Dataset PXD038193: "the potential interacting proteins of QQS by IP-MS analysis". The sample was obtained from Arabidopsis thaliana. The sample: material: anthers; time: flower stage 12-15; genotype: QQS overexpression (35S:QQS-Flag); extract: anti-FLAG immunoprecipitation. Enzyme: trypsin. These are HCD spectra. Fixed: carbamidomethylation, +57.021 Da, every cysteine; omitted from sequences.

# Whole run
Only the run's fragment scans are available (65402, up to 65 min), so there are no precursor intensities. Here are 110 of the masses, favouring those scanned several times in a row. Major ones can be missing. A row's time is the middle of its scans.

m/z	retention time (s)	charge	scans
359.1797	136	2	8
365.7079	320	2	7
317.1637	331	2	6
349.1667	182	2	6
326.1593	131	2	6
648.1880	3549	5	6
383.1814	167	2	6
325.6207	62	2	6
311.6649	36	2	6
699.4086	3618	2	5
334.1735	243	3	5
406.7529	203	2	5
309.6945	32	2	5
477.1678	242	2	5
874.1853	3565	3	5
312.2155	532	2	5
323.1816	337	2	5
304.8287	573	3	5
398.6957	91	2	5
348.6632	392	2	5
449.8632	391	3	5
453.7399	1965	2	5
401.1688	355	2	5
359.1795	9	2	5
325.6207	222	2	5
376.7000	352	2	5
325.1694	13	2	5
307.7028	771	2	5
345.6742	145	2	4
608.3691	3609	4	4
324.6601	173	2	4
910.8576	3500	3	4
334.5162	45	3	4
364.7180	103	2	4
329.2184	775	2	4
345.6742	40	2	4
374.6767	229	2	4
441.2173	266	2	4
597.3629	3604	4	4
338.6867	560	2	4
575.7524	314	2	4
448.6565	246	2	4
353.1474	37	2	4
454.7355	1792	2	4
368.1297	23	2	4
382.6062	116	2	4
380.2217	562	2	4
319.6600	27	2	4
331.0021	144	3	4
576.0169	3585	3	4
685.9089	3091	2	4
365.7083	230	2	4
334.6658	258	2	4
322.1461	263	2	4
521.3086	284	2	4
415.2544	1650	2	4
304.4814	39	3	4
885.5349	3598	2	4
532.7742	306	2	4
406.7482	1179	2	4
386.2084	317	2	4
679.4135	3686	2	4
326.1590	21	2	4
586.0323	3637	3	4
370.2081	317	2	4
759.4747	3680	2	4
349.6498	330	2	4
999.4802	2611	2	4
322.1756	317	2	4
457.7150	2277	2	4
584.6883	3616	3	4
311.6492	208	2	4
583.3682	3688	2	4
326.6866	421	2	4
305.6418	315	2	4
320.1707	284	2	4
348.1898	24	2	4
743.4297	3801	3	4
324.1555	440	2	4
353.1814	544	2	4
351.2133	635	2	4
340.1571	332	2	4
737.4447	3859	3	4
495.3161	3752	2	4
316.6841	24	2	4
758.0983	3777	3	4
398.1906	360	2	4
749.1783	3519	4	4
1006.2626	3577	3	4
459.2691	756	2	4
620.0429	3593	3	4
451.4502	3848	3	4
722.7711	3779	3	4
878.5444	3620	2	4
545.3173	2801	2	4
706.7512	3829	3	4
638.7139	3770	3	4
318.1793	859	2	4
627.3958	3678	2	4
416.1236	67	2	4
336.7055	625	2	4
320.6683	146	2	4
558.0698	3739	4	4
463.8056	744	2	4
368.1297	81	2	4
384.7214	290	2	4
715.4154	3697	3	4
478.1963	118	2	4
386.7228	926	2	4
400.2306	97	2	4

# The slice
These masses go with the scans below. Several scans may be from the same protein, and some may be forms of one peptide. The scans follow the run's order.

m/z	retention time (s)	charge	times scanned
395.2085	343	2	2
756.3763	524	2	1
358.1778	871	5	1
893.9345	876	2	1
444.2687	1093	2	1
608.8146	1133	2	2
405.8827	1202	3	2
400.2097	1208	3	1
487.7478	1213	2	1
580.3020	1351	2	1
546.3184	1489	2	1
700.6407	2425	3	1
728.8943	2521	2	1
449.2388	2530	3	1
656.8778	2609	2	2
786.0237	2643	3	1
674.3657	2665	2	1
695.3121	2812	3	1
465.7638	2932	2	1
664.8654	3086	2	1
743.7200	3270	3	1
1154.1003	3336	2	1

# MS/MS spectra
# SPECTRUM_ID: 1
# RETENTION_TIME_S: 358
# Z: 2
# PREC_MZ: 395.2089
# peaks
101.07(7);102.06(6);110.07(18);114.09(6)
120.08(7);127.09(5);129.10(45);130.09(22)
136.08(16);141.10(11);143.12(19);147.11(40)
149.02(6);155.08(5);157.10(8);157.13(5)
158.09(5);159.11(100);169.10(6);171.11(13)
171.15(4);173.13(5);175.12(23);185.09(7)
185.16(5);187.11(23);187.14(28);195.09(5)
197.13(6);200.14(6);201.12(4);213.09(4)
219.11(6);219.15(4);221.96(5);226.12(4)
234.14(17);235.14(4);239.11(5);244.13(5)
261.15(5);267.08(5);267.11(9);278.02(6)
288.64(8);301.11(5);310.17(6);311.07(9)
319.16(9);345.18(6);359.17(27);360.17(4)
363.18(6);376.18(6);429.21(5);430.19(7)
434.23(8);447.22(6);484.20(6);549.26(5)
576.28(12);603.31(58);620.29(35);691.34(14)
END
Call: SVGVQGDK - 98%
Source protein: GMP synthase [glutamine-hydrolyzing] (At1g63660, Q9CAD1)
Marked peaks: 147.11 = y1 +K; 319.16 = y3 +GD; 447.22 = y4 +Q; 603.31 = y6 +GV; 187.11 = b2 +SV; 244.13 = b3 +G; 129.10 = y1-H2O; 130.09 = y1-NH3; 429.21 = y4-H2O; 430.19 = y4-NH3; 169.10 = b2-H2O; 226.12 = b3-H2O; 159.11 = a2; 301.11 = QGD internal; 101.07 = Q immonium

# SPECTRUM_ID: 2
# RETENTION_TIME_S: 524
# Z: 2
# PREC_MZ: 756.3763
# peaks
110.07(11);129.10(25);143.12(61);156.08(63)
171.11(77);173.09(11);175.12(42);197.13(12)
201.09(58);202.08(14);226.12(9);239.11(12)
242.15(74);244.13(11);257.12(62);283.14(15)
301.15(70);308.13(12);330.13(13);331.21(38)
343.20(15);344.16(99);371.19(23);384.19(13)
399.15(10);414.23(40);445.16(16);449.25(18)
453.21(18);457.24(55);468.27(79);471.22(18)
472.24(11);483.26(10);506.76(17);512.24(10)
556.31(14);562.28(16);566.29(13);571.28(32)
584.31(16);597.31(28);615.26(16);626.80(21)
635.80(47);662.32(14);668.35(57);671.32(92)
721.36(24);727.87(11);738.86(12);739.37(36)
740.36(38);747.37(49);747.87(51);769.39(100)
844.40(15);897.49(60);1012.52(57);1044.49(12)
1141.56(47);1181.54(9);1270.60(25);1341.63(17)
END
Call: GLAEEDKTAEHGVR - 99%
Source protein: Lipoxygenase 2, chloroplastic (LOX2, P38418)
Marked peaks: 175.12 = y1 +R; 331.21 = y3 +GV; 468.27 = y4 +H; 597.31 = y5 +E; 668.35 = y6 +A; 769.39 = y7 +T; 897.49 = y8 +K; 449.25 = y8++; 1012.52 = y9 +D; 506.76 = y9++; 1141.56 = y10 +E; 571.28 = y10++; 1270.60 = y11 +E; 635.80 = y11++; 1341.63 = y12 +A; 671.32 = y12++; 727.87 = y13++ +L; 171.11 = b2 +GL; 242.15 = b3 +A; 371.19 = b4 +E; 615.26 = b6 +ED; 844.40 = b8 +KT; 1044.49 = b10 +AE; 1181.54 = b11 +H; 562.28 = y10-H2O++; 626.80 = y11-H2O++; 662.32 = y12-H2O++; 143.12 = a2; 343.20 = a4; 747.37 = prec-H2O++; 173.09 = TA internal; 201.09 = AE internal; 244.13 = DK internal; 330.13 = AEE internal; 445.16 = AEED internal; 110.07 = H immonium; 747.87 = prec-H2O++ isotope

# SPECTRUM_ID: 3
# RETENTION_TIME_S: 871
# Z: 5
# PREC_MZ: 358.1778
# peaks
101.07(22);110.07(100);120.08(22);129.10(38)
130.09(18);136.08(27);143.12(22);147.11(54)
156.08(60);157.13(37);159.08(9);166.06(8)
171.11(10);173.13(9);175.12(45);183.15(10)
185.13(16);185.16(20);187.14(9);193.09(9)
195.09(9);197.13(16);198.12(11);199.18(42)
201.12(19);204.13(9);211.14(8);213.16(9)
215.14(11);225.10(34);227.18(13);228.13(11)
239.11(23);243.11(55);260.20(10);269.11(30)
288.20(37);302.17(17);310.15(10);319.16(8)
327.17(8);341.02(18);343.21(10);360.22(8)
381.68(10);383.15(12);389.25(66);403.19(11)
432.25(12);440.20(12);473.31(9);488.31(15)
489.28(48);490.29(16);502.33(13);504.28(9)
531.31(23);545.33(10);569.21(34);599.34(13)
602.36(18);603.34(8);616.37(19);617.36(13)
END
Call: THAISHDAGYHQLISH - 65% / something unlisted - 35%
Source protein: Lipoxygenase 2, chloroplastic (LOX2, P38418), if the peptide is right
Marked peaks: 156.08 = y1 +H; 243.11 = y2 +S; 239.11 = b2 +TH; 381.68 = b7++; 440.20 = b12+++; 225.10 = y2-H2O; 101.07 = Q immonium; 110.07 = H immonium; 136.08 = Y immonium

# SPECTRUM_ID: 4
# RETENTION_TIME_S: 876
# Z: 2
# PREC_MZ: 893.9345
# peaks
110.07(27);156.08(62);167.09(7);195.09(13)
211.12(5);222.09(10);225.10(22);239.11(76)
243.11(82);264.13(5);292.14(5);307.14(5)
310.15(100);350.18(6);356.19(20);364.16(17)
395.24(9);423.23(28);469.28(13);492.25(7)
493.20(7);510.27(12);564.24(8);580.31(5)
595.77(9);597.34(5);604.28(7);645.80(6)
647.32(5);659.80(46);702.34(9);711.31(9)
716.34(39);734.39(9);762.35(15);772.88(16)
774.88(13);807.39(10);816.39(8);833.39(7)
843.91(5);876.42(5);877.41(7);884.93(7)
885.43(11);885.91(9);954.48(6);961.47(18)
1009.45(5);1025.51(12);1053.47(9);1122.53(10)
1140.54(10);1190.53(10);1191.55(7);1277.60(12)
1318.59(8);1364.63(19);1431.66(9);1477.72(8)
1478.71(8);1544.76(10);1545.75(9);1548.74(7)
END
Call: THAISHDAGYHQLISH - 99%
Source protein: Lipoxygenase 2, chloroplastic (LOX2, P38418)
Marked peaks: 156.08 = y1 +H; 243.11 = y2 +S; 356.19 = y3 +I; 469.28 = y4 +L; 597.34 = y5 +Q; 734.39 = y6 +H; 954.48 = y8 +GY; 1025.51 = y9 +A; 1140.54 = y10 +D; 1277.60 = y11 +H; 1364.63 = y12 +S; 1477.72 = y13 +I; 1548.74 = y14 +A; 774.88 = y14++; 239.11 = b2 +TH; 310.15 = b3 +A; 423.23 = b4 +I; 510.27 = b5 +S; 647.32 = b6 +H; 762.35 = b7 +D; 833.39 = b8 +A; 1053.47 = b10 +GY; 1190.53 = b11 +H; 595.77 = b11++; 1318.59 = b12 +Q; 659.80 = b12++; 1431.66 = b13 +L; 716.34 = b13++; 1544.76 = b14 +I; 772.88 = b14++; 816.39 = b15++ +S; 225.10 = y2-H2O; 580.31 = y5-NH3; 1122.53 = y10-H2O; 292.14 = b3-H2O; 807.39 = b15-H2O++; 211.12 = a2; 395.24 = a4; 884.93 = prec-H2O++; 110.07 = H immonium; 885.43 = prec-H2O++ isotope; 1478.71 = y13 isotope

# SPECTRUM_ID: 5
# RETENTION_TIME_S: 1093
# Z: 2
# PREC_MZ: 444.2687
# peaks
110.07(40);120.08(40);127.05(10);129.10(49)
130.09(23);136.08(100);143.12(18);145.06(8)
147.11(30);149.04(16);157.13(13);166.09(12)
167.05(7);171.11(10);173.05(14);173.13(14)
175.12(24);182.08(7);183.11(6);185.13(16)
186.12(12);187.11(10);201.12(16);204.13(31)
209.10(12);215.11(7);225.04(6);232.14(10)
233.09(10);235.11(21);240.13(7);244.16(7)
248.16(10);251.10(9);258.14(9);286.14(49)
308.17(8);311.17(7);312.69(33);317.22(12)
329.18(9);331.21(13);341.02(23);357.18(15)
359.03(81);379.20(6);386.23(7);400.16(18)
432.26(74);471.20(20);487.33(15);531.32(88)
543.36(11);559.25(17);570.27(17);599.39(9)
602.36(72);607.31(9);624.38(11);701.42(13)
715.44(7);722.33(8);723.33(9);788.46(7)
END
Call: VSSAAILAR - 55% / something unlisted - 45%
Source protein: hypothetical protein (AT9943_LOCUS10479, A0A7G2EJF0), if the peptide is right
Marked peaks: 175.12 = y1 +R; 543.36 = y5; 701.42 = y7 +SA; 788.46 = y8 +S; 187.11 = b2 +VS

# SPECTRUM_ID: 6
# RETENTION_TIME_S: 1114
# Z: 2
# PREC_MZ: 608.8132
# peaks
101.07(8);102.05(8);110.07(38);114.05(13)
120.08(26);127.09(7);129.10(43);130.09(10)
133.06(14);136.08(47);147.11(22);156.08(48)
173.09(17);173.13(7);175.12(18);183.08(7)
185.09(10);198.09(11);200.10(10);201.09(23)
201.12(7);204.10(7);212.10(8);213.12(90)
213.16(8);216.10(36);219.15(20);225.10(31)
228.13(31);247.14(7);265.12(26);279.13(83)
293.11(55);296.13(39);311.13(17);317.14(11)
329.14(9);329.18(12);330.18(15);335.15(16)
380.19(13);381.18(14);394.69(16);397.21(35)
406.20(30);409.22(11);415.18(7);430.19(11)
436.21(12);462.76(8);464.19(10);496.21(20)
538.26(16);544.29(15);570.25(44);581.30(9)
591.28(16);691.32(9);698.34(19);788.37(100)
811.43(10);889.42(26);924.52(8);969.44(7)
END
Call: YELLKPTSEH - 99%
Source protein: Lipoxygenase 2, chloroplastic (LOX2, P38418)
Marked peaks: 156.08 = y1 +H; 570.25 = y5; 698.34 = y6 +K; 811.43 = y7 +L; 924.52 = y8 +L; 462.76 = y8++; 293.11 = b2 +YE; 406.20 = b3 +L; 397.21 = y7-H2O++; 265.12 = a2; 415.18 = PTSE internal; 102.05 = E immonium; 110.07 = H immonium; 136.08 = Y immonium

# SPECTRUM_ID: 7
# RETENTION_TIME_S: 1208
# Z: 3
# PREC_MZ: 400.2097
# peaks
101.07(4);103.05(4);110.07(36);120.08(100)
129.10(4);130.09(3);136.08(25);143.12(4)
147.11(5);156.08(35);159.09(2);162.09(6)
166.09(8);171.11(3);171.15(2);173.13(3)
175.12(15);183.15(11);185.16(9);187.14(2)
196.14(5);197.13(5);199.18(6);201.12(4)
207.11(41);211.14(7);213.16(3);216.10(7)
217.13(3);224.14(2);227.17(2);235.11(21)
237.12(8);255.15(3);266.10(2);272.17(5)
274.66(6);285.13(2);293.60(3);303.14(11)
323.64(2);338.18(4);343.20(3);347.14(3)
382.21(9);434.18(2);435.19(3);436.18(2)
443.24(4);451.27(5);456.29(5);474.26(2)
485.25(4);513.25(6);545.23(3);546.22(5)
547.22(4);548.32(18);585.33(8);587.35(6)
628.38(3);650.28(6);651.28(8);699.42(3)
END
Call: [-17.0265]-QLSAMHPIYR - 90%
Source protein: Lipoxygenase 2, chloroplastic (LOX2, P38418)
Marked peaks: 175.12 = y1 +R; 338.18 = y2 +Y; 451.27 = y3 +I; 548.32 = y4 +P; 274.66 = y4++; 343.20 = y5++ +H; 207.11 = b2-H2O; 197.13 = a2; 101.07 = Q immonium; 110.07 = H immonium; 136.08 = Y immonium

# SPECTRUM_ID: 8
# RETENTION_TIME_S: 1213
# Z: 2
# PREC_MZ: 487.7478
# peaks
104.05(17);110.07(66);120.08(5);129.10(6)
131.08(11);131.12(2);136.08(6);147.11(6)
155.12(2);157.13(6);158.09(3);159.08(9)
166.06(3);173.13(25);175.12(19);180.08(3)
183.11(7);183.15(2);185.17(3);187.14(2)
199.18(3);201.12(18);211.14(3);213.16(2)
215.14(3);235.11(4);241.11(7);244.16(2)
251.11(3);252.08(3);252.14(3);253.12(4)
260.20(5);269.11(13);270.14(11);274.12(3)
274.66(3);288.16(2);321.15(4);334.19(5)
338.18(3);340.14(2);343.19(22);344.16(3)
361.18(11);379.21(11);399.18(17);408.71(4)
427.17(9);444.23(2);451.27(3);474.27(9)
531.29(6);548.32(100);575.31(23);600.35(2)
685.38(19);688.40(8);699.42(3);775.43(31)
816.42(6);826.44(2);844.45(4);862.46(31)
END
Against scan 7, the neutral mass is about 224.13 Da lighter. Shared peaks include scan 7's y1, y2, y3, y4, y4++ and y5++.
Call: SAMHPIYR - 99%
Source protein: Lipoxygenase 2, chloroplastic (LOX2, P38418)
Marked peaks: 175.12 = y1 +R; 338.18 = y2 +Y; 451.27 = y3 +I; 548.32 = y4 +P; 274.66 = y4++; 685.38 = y5 +H; 343.19 = y5++; 816.42 = y6 +M; 408.71 = y6++; 444.23 = y7++ +A; 159.08 = b2 +SA; 427.17 = b4 +MH; 158.09 = y1-NH3; 321.15 = y2-NH3; 531.29 = y4-NH3; 131.08 = a2; 399.18 = a4; 183.15 = PI-CO internal; 211.14 = PI internal; 241.11 = MH-CO internal; 269.11 = MH internal; 340.14 = AMH internal; 104.05 = M immonium; 110.07 = H immonium; 136.08 = Y immonium

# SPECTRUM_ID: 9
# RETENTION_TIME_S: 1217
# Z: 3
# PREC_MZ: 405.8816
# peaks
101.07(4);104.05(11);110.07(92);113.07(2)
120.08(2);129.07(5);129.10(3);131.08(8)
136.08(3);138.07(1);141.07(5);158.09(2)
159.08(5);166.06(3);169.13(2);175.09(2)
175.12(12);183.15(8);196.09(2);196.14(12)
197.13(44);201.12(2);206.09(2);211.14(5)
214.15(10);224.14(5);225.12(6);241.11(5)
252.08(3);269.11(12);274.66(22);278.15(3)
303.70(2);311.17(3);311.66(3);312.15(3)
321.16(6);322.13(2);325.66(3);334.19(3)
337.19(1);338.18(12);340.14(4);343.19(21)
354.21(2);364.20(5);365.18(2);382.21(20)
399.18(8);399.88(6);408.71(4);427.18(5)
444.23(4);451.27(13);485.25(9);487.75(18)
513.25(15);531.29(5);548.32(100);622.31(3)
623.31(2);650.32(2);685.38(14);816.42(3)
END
Against scan 7, the neutral mass is about 17.02 Da heavier. Recurring here: scan 7's y1, y2, y3, y4, y4++ and y5++.
Call: QLSAMHPIYR - 99%
Source protein: Lipoxygenase 2, chloroplastic (LOX2, P38418)
Marked peaks: 175.12 = y1 +R; 338.18 = y2 +Y; 451.27 = y3 +I; 548.32 = y4 +P; 274.66 = y4++; 685.38 = y5 +H; 343.19 = y5++; 816.42 = y6 +M; 408.71 = y6++; 444.23 = y7++ +A; 487.75 = y8++ +S; 158.09 = y1-NH3; 321.16 = y2-NH3; 531.29 = y4-NH3; 224.14 = b2-H2O; 225.12 = b2-NH3; 311.17 = b3-H2O; 312.15 = b3-NH3; 382.21 = b4-H2O; 513.25 = b5-H2O; 325.66 = b6-H2O++; 101.07 = a1; 214.15 = a2; 399.88 = prec-H2O+++; 131.08 = SA-CO internal; 141.07 = SA-H2O internal; 159.08 = SA internal; 183.15 = PI-CO internal; 201.12 = LS internal; 211.14 = PI internal; 241.11 = MH-CO internal; 269.11 = MH internal; 340.14 = AMH internal; 427.18 = SAMH internal; 104.05 = M immonium; 110.07 = H immonium; 136.08 = Y immonium

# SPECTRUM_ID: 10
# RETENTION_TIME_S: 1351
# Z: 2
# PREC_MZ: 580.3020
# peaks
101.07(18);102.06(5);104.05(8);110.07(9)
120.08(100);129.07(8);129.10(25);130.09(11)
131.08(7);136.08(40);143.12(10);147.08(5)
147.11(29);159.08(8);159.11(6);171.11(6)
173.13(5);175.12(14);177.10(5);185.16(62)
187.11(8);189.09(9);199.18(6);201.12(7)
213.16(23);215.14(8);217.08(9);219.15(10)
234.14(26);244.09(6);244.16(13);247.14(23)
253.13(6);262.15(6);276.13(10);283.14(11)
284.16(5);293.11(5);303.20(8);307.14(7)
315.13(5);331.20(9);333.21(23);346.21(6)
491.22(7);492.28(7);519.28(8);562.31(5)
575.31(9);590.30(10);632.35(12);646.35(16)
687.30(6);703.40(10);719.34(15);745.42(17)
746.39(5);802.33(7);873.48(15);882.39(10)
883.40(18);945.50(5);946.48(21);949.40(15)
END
Call: SAQGAVAALESR - 85% / something unlisted - 15%
Source protein: GMP synthase [glutamine-hydrolyzing] (At1g63660, Q9CAD1)
Marked peaks: 175.12 = y1 +R; 262.15 = y2 +S; 575.31 = y5 +ALE; 646.35 = y6 +A; 745.42 = y7 +V; 873.48 = y9 +GA; 159.08 = b2 +SA; 131.08 = a2; 101.07 = Q immonium; 102.06 = E immonium

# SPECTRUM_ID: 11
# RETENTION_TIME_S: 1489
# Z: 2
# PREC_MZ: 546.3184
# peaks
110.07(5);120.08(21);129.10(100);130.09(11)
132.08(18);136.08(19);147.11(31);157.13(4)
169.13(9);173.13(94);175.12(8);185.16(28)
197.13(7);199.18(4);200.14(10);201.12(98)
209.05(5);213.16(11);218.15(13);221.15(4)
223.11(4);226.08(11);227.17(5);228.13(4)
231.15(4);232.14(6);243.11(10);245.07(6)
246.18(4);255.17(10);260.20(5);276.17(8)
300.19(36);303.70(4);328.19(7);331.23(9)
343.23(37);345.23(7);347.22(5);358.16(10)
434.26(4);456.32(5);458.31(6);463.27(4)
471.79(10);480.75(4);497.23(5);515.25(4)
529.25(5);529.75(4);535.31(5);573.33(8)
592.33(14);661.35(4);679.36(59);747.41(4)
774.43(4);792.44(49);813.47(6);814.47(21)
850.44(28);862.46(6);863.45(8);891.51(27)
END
Call: SLVISGTSSLK - 99%
Source protein: GMP synthase [glutamine-hydrolyzing] (At1g63660, Q9CAD1)
Marked peaks: 147.11 = y1 +K; 260.20 = y2 +L; 347.22 = y3 +S; 434.26 = y4 +S; 535.31 = y5 +T; 592.33 = y6 +G; 679.36 = y7 +S; 792.44 = y8 +I; 891.51 = y9 +V; 201.12 = b2 +SL; 300.19 = b3 +V; 129.10 = y1-H2O; 130.09 = y1-NH3; 661.35 = y7-H2O; 774.43 = y8-H2O; 173.13 = a2; 185.16 = LV-CO internal; 213.16 = LV internal

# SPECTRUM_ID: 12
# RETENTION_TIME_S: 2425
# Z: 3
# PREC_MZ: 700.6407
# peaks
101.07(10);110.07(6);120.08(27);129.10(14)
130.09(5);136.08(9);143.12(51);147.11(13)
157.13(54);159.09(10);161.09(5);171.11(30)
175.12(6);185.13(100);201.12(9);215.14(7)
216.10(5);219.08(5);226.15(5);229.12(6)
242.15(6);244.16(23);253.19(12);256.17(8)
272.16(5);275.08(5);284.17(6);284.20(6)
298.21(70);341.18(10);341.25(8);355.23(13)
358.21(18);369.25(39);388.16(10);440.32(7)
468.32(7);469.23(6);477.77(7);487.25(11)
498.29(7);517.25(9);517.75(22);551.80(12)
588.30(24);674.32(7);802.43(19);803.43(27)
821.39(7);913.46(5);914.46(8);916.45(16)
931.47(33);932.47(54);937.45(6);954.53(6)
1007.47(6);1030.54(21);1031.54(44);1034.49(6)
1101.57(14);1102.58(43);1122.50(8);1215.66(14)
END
Call: AVTSQDGM[+15.9949]TADWFNFEHK - 99%
Source protein: GMP synthase [glutamine-hydrolyzing] (At1g63660, Q9CAD1)
Marked peaks: 147.11 = y1 +K; 284.17 = y2 +H; 674.32 = y5 +NFE; 821.39 = y6 +F; 1007.47 = y7 +W; 1122.50 = y8 +D; 171.11 = b2 +AV; 272.16 = b3 +T; 487.25 = b5 +SQ; 129.10 = y1-H2O; 130.09 = y1-NH3; 341.18 = b4-H2O; 143.12 = a2; 244.16 = a3; 101.07 = Q immonium; 110.07 = H immonium; 120.08 = F immonium; 159.09 = W immonium

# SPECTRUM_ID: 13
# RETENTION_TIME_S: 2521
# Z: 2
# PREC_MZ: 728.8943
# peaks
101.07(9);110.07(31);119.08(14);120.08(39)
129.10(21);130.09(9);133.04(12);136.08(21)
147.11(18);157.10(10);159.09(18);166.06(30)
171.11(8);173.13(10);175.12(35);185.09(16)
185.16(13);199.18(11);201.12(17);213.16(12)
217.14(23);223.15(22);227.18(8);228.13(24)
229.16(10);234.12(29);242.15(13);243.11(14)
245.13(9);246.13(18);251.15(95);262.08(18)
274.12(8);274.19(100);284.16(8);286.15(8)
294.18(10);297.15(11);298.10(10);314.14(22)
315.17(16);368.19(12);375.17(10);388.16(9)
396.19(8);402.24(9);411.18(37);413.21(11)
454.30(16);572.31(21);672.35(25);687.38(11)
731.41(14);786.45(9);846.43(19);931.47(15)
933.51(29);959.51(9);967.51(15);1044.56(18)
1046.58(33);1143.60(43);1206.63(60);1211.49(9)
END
Call: LHCIFVDNGLLR - 99%
Source protein: GMP synthase [glutamine-hydrolyzing] (At1g63660, Q9CAD1)
Marked peaks: 175.12 = y1 +R; 687.38 = y6; 933.51 = y8 +FV; 1206.63 = y10 +CI; 672.35 = y11++ +H; 251.15 = b2 +LH; 411.18 = b3 +C; 223.15 = a2; 110.07 = H immonium; 120.08 = F immonium; 133.04 = C(cam) immonium

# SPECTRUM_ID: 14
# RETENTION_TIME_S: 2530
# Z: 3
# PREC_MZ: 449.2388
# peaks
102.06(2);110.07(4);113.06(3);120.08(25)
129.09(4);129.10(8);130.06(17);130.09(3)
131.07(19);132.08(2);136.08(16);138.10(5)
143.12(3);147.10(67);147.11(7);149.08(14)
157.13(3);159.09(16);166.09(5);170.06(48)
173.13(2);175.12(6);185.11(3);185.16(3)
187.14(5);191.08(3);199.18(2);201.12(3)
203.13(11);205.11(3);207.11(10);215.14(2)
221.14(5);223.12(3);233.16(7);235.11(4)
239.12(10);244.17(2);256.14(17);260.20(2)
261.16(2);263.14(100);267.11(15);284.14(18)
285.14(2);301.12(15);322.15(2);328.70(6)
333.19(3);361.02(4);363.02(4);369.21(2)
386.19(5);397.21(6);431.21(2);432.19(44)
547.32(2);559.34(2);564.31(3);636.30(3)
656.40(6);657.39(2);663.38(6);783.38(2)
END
Call: FDQEGLPADLIK - 90%
Source protein: Lipoxygenase 2, chloroplastic (LOX2, P38418)
Marked peaks: 147.11 = y1 +K; 260.20 = y2 +I; 187.14 = y3++ +L; 559.34 = y5 +AD; 656.40 = y6 +P; 328.70 = y6++; 129.10 = y1-H2O; 130.09 = y1-NH3; 235.11 = a2; 102.06 = E immonium; 120.08 = F immonium

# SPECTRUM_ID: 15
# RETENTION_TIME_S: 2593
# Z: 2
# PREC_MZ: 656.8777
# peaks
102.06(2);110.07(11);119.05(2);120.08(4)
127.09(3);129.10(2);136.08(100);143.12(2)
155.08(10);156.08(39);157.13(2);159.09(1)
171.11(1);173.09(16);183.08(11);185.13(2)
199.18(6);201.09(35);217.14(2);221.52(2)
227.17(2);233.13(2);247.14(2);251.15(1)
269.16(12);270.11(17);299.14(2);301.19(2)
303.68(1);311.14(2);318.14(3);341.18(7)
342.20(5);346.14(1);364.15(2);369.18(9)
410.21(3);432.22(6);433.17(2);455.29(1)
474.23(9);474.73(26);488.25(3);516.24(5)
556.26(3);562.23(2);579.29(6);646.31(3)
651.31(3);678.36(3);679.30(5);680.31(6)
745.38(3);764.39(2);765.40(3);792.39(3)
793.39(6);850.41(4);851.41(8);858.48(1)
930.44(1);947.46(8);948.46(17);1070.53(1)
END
Call: ILDLIVGNVNDK - 90%
Source protein: hypothetical protein (AT9943_LOCUS10479, A0A7G2EJF0)
Marked peaks: 646.31 = y6; 745.38 = y7 +V; 227.17 = b2 +IL; 342.20 = b3 +D; 455.29 = b4 +L; 129.10 = y1-H2O; 199.18 = a2

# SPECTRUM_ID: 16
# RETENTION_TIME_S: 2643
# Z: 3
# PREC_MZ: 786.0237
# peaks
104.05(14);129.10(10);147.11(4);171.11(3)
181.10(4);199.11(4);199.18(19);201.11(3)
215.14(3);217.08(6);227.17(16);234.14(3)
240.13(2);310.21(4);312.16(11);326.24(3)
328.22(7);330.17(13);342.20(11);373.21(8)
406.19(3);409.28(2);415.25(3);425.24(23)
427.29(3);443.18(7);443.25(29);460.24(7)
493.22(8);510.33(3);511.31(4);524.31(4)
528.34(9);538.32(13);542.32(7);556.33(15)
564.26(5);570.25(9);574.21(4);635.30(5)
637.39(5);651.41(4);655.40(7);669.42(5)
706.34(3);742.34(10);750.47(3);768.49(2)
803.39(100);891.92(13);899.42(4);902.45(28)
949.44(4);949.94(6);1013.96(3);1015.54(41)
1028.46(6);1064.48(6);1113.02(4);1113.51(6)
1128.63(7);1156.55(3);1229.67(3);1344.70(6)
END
Call: MPTEDPTDEALKEFYESPEK - 90%
Source protein: Lipoxygenase 2, chloroplastic (LOX2, P38418)
Marked peaks: 147.11 = y1 +K; 373.21 = y3 +PE; 460.24 = y4 +S; 899.42 = y7 +FYE; 1028.46 = y8 +E; 1156.55 = y9 +K; 891.92 = y15++; 949.44 = y16++ +D; 1013.96 = y17++ +E; 1064.48 = y18++ +T; 1113.02 = y19++ +P; 742.34 = y19+++; 574.21 = b5; 129.10 = y1-H2O; 201.11 = a2; 104.05 = M immonium; 949.94 = y16++ isotope
Probably co-isolated: LLDTILVPAAASGDSK/2 at m/z 785.94, with 227.17 = b2; 234.14 = y2; 342.20 = b3; 406.19 = y4; 443.25 = b4; 493.22 = y5; 556.33 = b5; 564.26 = y6; 635.30 = y7; 669.42 = b6; 706.34 = y8; 768.49 = b7; 803.39 = y9; 902.45 = y10; 1015.54 = y11; 1128.63 = y12; 1229.67 = y13; 1344.70 = y14

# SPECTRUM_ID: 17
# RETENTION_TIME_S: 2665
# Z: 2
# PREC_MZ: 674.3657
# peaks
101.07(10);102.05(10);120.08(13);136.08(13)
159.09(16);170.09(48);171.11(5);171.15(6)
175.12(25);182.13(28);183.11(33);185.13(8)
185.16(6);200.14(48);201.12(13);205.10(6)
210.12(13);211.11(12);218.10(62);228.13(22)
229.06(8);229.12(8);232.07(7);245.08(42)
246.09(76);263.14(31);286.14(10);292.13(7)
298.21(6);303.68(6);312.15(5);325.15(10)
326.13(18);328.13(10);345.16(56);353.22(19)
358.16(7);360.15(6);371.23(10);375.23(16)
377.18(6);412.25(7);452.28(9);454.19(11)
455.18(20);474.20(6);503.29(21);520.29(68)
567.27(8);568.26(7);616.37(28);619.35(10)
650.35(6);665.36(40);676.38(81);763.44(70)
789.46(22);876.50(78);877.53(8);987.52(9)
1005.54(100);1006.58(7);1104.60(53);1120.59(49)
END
Call: QVDEIFIQSIR - 99%
Source protein: GMP synthase [glutamine-hydrolyzing] (At1g63660, Q9CAD1)
Marked peaks: 175.12 = y1 +R; 375.23 = y3 +SI; 503.29 = y4 +Q; 616.37 = y5 +I; 763.44 = y6 +F; 1120.59 = y9 +DEI; 228.13 = b2 +QV; 210.12 = b2-H2O; 211.11 = b2-NH3; 325.15 = b3-H2O; 326.13 = b3-NH3; 454.19 = b4-H2O; 455.18 = b4-NH3; 567.27 = b5-H2O; 568.26 = b5-NH3; 101.07 = a1; 200.14 = a2; 665.36 = prec-H2O++; 358.16 = DEI internal; 102.05 = E immonium; 120.08 = F immonium

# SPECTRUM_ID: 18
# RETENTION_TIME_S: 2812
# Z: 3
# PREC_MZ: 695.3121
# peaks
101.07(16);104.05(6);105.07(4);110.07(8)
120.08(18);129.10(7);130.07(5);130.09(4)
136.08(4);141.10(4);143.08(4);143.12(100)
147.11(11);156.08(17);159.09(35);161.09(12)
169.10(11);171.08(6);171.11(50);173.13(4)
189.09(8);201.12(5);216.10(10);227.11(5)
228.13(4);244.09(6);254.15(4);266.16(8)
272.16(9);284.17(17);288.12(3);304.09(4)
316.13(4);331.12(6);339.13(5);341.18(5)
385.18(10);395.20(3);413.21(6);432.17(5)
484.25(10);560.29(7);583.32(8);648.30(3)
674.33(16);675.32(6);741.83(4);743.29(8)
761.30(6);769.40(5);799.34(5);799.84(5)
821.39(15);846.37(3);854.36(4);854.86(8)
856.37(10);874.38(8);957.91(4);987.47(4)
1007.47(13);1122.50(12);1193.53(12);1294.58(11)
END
Against scan 12, this peptide measures about 15.99 Da lighter. The peaks in common include scan 12's b2, b3, y1, y2, y5, y6, y7 and y8.
Call: AVTSQDGMTADWFNFEHK - 99%
Source protein: GMP synthase [glutamine-hydrolyzing] (At1g63660, Q9CAD1)
Marked peaks: 147.11 = y1 +K; 284.17 = y2 +H; 413.21 = y3 +E; 560.29 = y4 +F; 674.33 = y5 +N; 821.39 = y6 +F; 1007.47 = y7 +W; 1122.50 = y8 +D; 1193.53 = y9 +A; 1294.58 = y10 +T; 741.83 = y12++ +GM; 799.34 = y13++ +D; 171.11 = b2 +AV; 272.16 = b3 +T; 129.10 = y1-H2O; 130.09 = y1-NH3; 266.16 = y2-H2O; 395.20 = y3-H2O; 854.36 = y14-H2O++; 854.86 = y14-NH3++; 254.15 = b3-H2O; 341.18 = b4-H2O; 143.12 = a2; 161.09 = TS-CO internal; 171.08 = TS-H2O internal; 173.13 = VT-CO internal; 189.09 = TS internal; 201.12 = VT internal; 216.10 = SQ internal; 244.09 = QD internal; 288.12 = TAD internal; 304.09 = DGM internal; 331.12 = SQD internal; 432.17 = TSQD internal; 101.07 = Q immonium; 104.05 = M immonium; 110.07 = H immonium; 120.08 = F immonium; 159.09 = W immonium; 799.84 = y13++ isotope

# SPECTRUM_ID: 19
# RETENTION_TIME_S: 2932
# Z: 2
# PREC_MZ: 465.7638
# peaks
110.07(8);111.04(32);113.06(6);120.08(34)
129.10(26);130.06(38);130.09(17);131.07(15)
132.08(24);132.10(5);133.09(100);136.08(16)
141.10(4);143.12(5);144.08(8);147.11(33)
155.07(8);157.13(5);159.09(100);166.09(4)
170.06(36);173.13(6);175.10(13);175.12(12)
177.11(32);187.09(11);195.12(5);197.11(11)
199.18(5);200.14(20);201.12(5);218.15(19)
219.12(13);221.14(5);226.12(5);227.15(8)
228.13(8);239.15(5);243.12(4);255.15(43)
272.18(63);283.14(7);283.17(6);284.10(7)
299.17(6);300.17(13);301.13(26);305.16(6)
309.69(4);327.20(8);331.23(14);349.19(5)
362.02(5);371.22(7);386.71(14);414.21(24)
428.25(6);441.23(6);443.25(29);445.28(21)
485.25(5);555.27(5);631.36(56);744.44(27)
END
Call: WLWNLAK - 99%
Source protein: Lipoxygenase 2, chloroplastic (LOX2, P38418)
Marked peaks: 147.11 = y1 +K; 218.15 = y2 +A; 331.23 = y3 +L; 445.28 = y4 +N; 631.36 = y5 +W; 744.44 = y6 +L; 300.17 = b2 +WL; 129.10 = y1-H2O; 130.09 = y1-NH3; 201.12 = y2-NH3; 428.25 = y4-NH3; 272.18 = a2; 299.17 = NLA internal; 414.21 = LWN internal; 485.25 = WNLA internal; 159.09 = W immonium

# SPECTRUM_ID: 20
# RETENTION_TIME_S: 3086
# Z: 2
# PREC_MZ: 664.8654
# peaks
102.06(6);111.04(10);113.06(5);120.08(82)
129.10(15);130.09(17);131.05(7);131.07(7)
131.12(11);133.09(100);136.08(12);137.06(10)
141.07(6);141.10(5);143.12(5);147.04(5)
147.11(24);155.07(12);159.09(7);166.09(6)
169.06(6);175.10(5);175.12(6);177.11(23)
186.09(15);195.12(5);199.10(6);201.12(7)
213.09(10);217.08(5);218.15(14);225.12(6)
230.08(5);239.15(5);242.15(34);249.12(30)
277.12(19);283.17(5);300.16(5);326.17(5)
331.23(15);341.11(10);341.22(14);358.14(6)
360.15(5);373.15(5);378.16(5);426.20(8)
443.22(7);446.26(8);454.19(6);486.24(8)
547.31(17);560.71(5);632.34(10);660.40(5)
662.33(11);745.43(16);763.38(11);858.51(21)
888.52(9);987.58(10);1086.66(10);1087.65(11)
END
Call: ANDGLILWDAIK - 98%
Source protein: Lipoxygenase 2, chloroplastic (LOX2, P38418)
Marked peaks: 147.11 = y1 +K; 331.23 = y3 +AI; 446.26 = y4 +D; 632.34 = y5 +W; 745.43 = y6 +L; 858.51 = y7 +I; 186.09 = b2 +AN; 358.14 = b4 +DG; 129.10 = y1-H2O; 130.09 = y1-NH3; 169.06 = b2-NH3; 341.11 = b4-NH3; 454.19 = b5-NH3; 373.15 = WDA internal; 486.24 = LWDA internal; 159.09 = W immonium

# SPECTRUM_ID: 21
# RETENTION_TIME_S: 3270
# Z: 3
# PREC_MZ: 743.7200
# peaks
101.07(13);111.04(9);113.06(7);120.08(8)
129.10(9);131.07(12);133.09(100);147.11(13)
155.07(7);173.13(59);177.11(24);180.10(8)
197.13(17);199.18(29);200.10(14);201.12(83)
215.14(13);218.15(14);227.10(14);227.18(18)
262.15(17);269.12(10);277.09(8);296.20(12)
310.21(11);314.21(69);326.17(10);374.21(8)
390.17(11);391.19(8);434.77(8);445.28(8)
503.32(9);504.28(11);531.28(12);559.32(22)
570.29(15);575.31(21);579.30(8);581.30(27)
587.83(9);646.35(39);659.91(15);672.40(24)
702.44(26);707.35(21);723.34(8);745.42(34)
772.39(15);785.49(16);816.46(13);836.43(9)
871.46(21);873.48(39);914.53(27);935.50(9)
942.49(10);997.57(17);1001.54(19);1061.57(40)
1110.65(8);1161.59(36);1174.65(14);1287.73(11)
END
Relative to scan 10, the neutral mass is about 1069.55 Da heavier. Recurring here: scan 10's y2, y5, y6, y7 and y9.
Call: LPEGFEVVAQSAQGAVAALESR - 99%
Source protein: GMP synthase [glutamine-hydrolyzing] (At1g63660, Q9CAD1)
Marked peaks: 262.15 = y2 +SR; 391.19 = y3 +E; 504.28 = y4 +L; 575.31 = y5 +A; 646.35 = y6 +A; 745.42 = y7 +V; 816.46 = y8 +A; 873.48 = y9 +G; 1001.54 = y10 +Q; 772.39 = b7; 871.46 = b8 +V; 942.49 = b9 +A; 101.07 = Q immonium; 120.08 = F immonium
Probably co-isolated: TVLIM[+15.9949]ELINNIAK/2 at m/z 744.43, with 147.11 = y1; 201.12 = b2; 218.15 = y2; 314.21 = b3; 445.28 = y4; 559.32 = y5; 672.40 = y6; 785.49 = y7; 914.53 = y8; 1061.57 = y9; 1174.65 = y10; 1287.73 = y11

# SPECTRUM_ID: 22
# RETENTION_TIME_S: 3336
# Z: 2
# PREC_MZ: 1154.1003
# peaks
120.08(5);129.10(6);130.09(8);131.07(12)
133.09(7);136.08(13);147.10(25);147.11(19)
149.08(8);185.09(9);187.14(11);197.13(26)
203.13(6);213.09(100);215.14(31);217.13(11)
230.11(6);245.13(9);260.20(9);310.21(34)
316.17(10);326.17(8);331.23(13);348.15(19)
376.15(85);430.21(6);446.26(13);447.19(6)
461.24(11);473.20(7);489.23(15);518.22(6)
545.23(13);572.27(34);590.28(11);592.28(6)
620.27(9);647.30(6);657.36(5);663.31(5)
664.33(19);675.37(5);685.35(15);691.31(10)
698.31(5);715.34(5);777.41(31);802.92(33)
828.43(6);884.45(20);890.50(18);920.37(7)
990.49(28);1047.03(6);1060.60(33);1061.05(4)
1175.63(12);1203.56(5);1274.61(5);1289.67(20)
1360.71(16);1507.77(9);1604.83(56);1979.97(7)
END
Compared with scan 20, this peptide measures about 978.47 Da heavier. Recurring here: scan 20's y1, y3 and y4.
Call: LTIPDYPFANDGLILW[+31.9898]DAIK - 90%
Source protein: Lipoxygenase 2, chloroplastic (LOX2, P38418)
Marked peaks: 147.11 = y1 +K; 260.20 = y2 +I; 331.23 = y3 +A; 446.26 = y4 +D; 664.33 = y5 +W[+31.9898]; 777.41 = y6 +L; 890.50 = y7 +I; 1060.60 = y9 +GL; 1175.63 = y10 +D; 1289.67 = y11 +N; 1360.71 = y12 +A; 1507.77 = y13 +F; 1604.83 = y14 +P; 802.92 = y14++; 884.45 = y15++ +Y; 1979.97 = y17 +PD; 990.49 = y17++; 1047.03 = y18++ +I; 215.14 = b2 +LT; 129.10 = y1-H2O; 130.09 = y1-NH3; 647.30 = y5-NH3; 197.13 = b2-H2O; 310.21 = b3-H2O; 685.35 = b6-H2O; 187.14 = a2; 185.09 = PD-CO internal; 213.09 = PD internal; 316.17 = PFA internal; 326.17 = IPD internal; 376.15 = PDY internal; 430.21 = PFAN internal; 447.19 = LW[+31.9898]D internal; 473.20 = PDYP internal; 489.23 = IPDY internal; 545.23 = PFAND internal; 620.27 = PDYPF internal; 691.31 = PDYPFA internal; 120.08 = F immonium; 136.08 = Y immonium

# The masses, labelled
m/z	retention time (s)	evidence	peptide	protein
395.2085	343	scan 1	SVGVQGDK	GMP synthase [glutamine-hydrolyzing] (Q9CAD1)
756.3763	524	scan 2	GLAEEDKTAEHGVR	LOX2
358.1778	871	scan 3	THAISHDAGYHQLISH (uncertain)	LOX2, if the peptide is right
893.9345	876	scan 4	THAISHDAGYHQLISH	LOX2
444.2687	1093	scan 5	VSSAAILAR (uncertain)	hypothetical protein (A0A7G2EJF0), if the peptide is right
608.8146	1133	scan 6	YELLKPTSEH	LOX2
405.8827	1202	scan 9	QLSAMHPIYR	LOX2
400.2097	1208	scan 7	[-17.0265]-QLSAMHPIYR	LOX2
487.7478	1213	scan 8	SAMHPIYR	LOX2
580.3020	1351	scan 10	SAQGAVAALESR	GMP synthase [glutamine-hydrolyzing] (Q9CAD1)
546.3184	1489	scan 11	SLVISGTSSLK	GMP synthase [glutamine-hydrolyzing] (Q9CAD1)
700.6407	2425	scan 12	AVTSQDGM[+15.9949]TADWFNFEHK	GMP synthase [glutamine-hydrolyzing] (Q9CAD1)
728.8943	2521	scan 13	LHCIFVDNGLLR	GMP synthase [glutamine-hydrolyzing] (Q9CAD1)
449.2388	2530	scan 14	FDQEGLPADLIK	LOX2
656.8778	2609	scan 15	ILDLIVGNVNDK	hypothetical protein (A0A7G2EJF0)
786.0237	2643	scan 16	MPTEDPTDEALKEFYESPEK	LOX2
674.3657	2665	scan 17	QVDEIFIQSIR	GMP synthase [glutamine-hydrolyzing] (Q9CAD1)
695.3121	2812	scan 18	AVTSQDGMTADWFNFEHK	GMP synthase [glutamine-hydrolyzing] (Q9CAD1)
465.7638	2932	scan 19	WLWNLAK	LOX2
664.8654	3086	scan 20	ANDGLILWDAIK	LOX2
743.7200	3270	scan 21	LPEGFEVVAQSAQGAVAALESR	GMP synthase [glutamine-hydrolyzing] (Q9CAD1)
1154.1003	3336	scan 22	LTIPDYPFANDGLILW[+31.9898]DAIK	LOX2

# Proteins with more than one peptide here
- Scans 1, 10, 11, 12, 13, 17, 18 and 21: 7 peptides of GMP synthase [glutamine-hydrolyzing] (At1g63660, Q9CAD1). These scans cover residues 35-45, 149-170, 255-266, 435-445, 465-472 and 483-500 of its 534 residues.
- Scans 2, 4, 6, 7, 8, 9, 14, 16, 19, 20 and 22: 10 peptides of Lipoxygenase 2, chloroplastic (LOX2, P38418). These scans cover residues 532-554, 572-581, 632-643, 645-678, 771-790 and 874-883 of its 896 residues. Scan 3 may belong here too.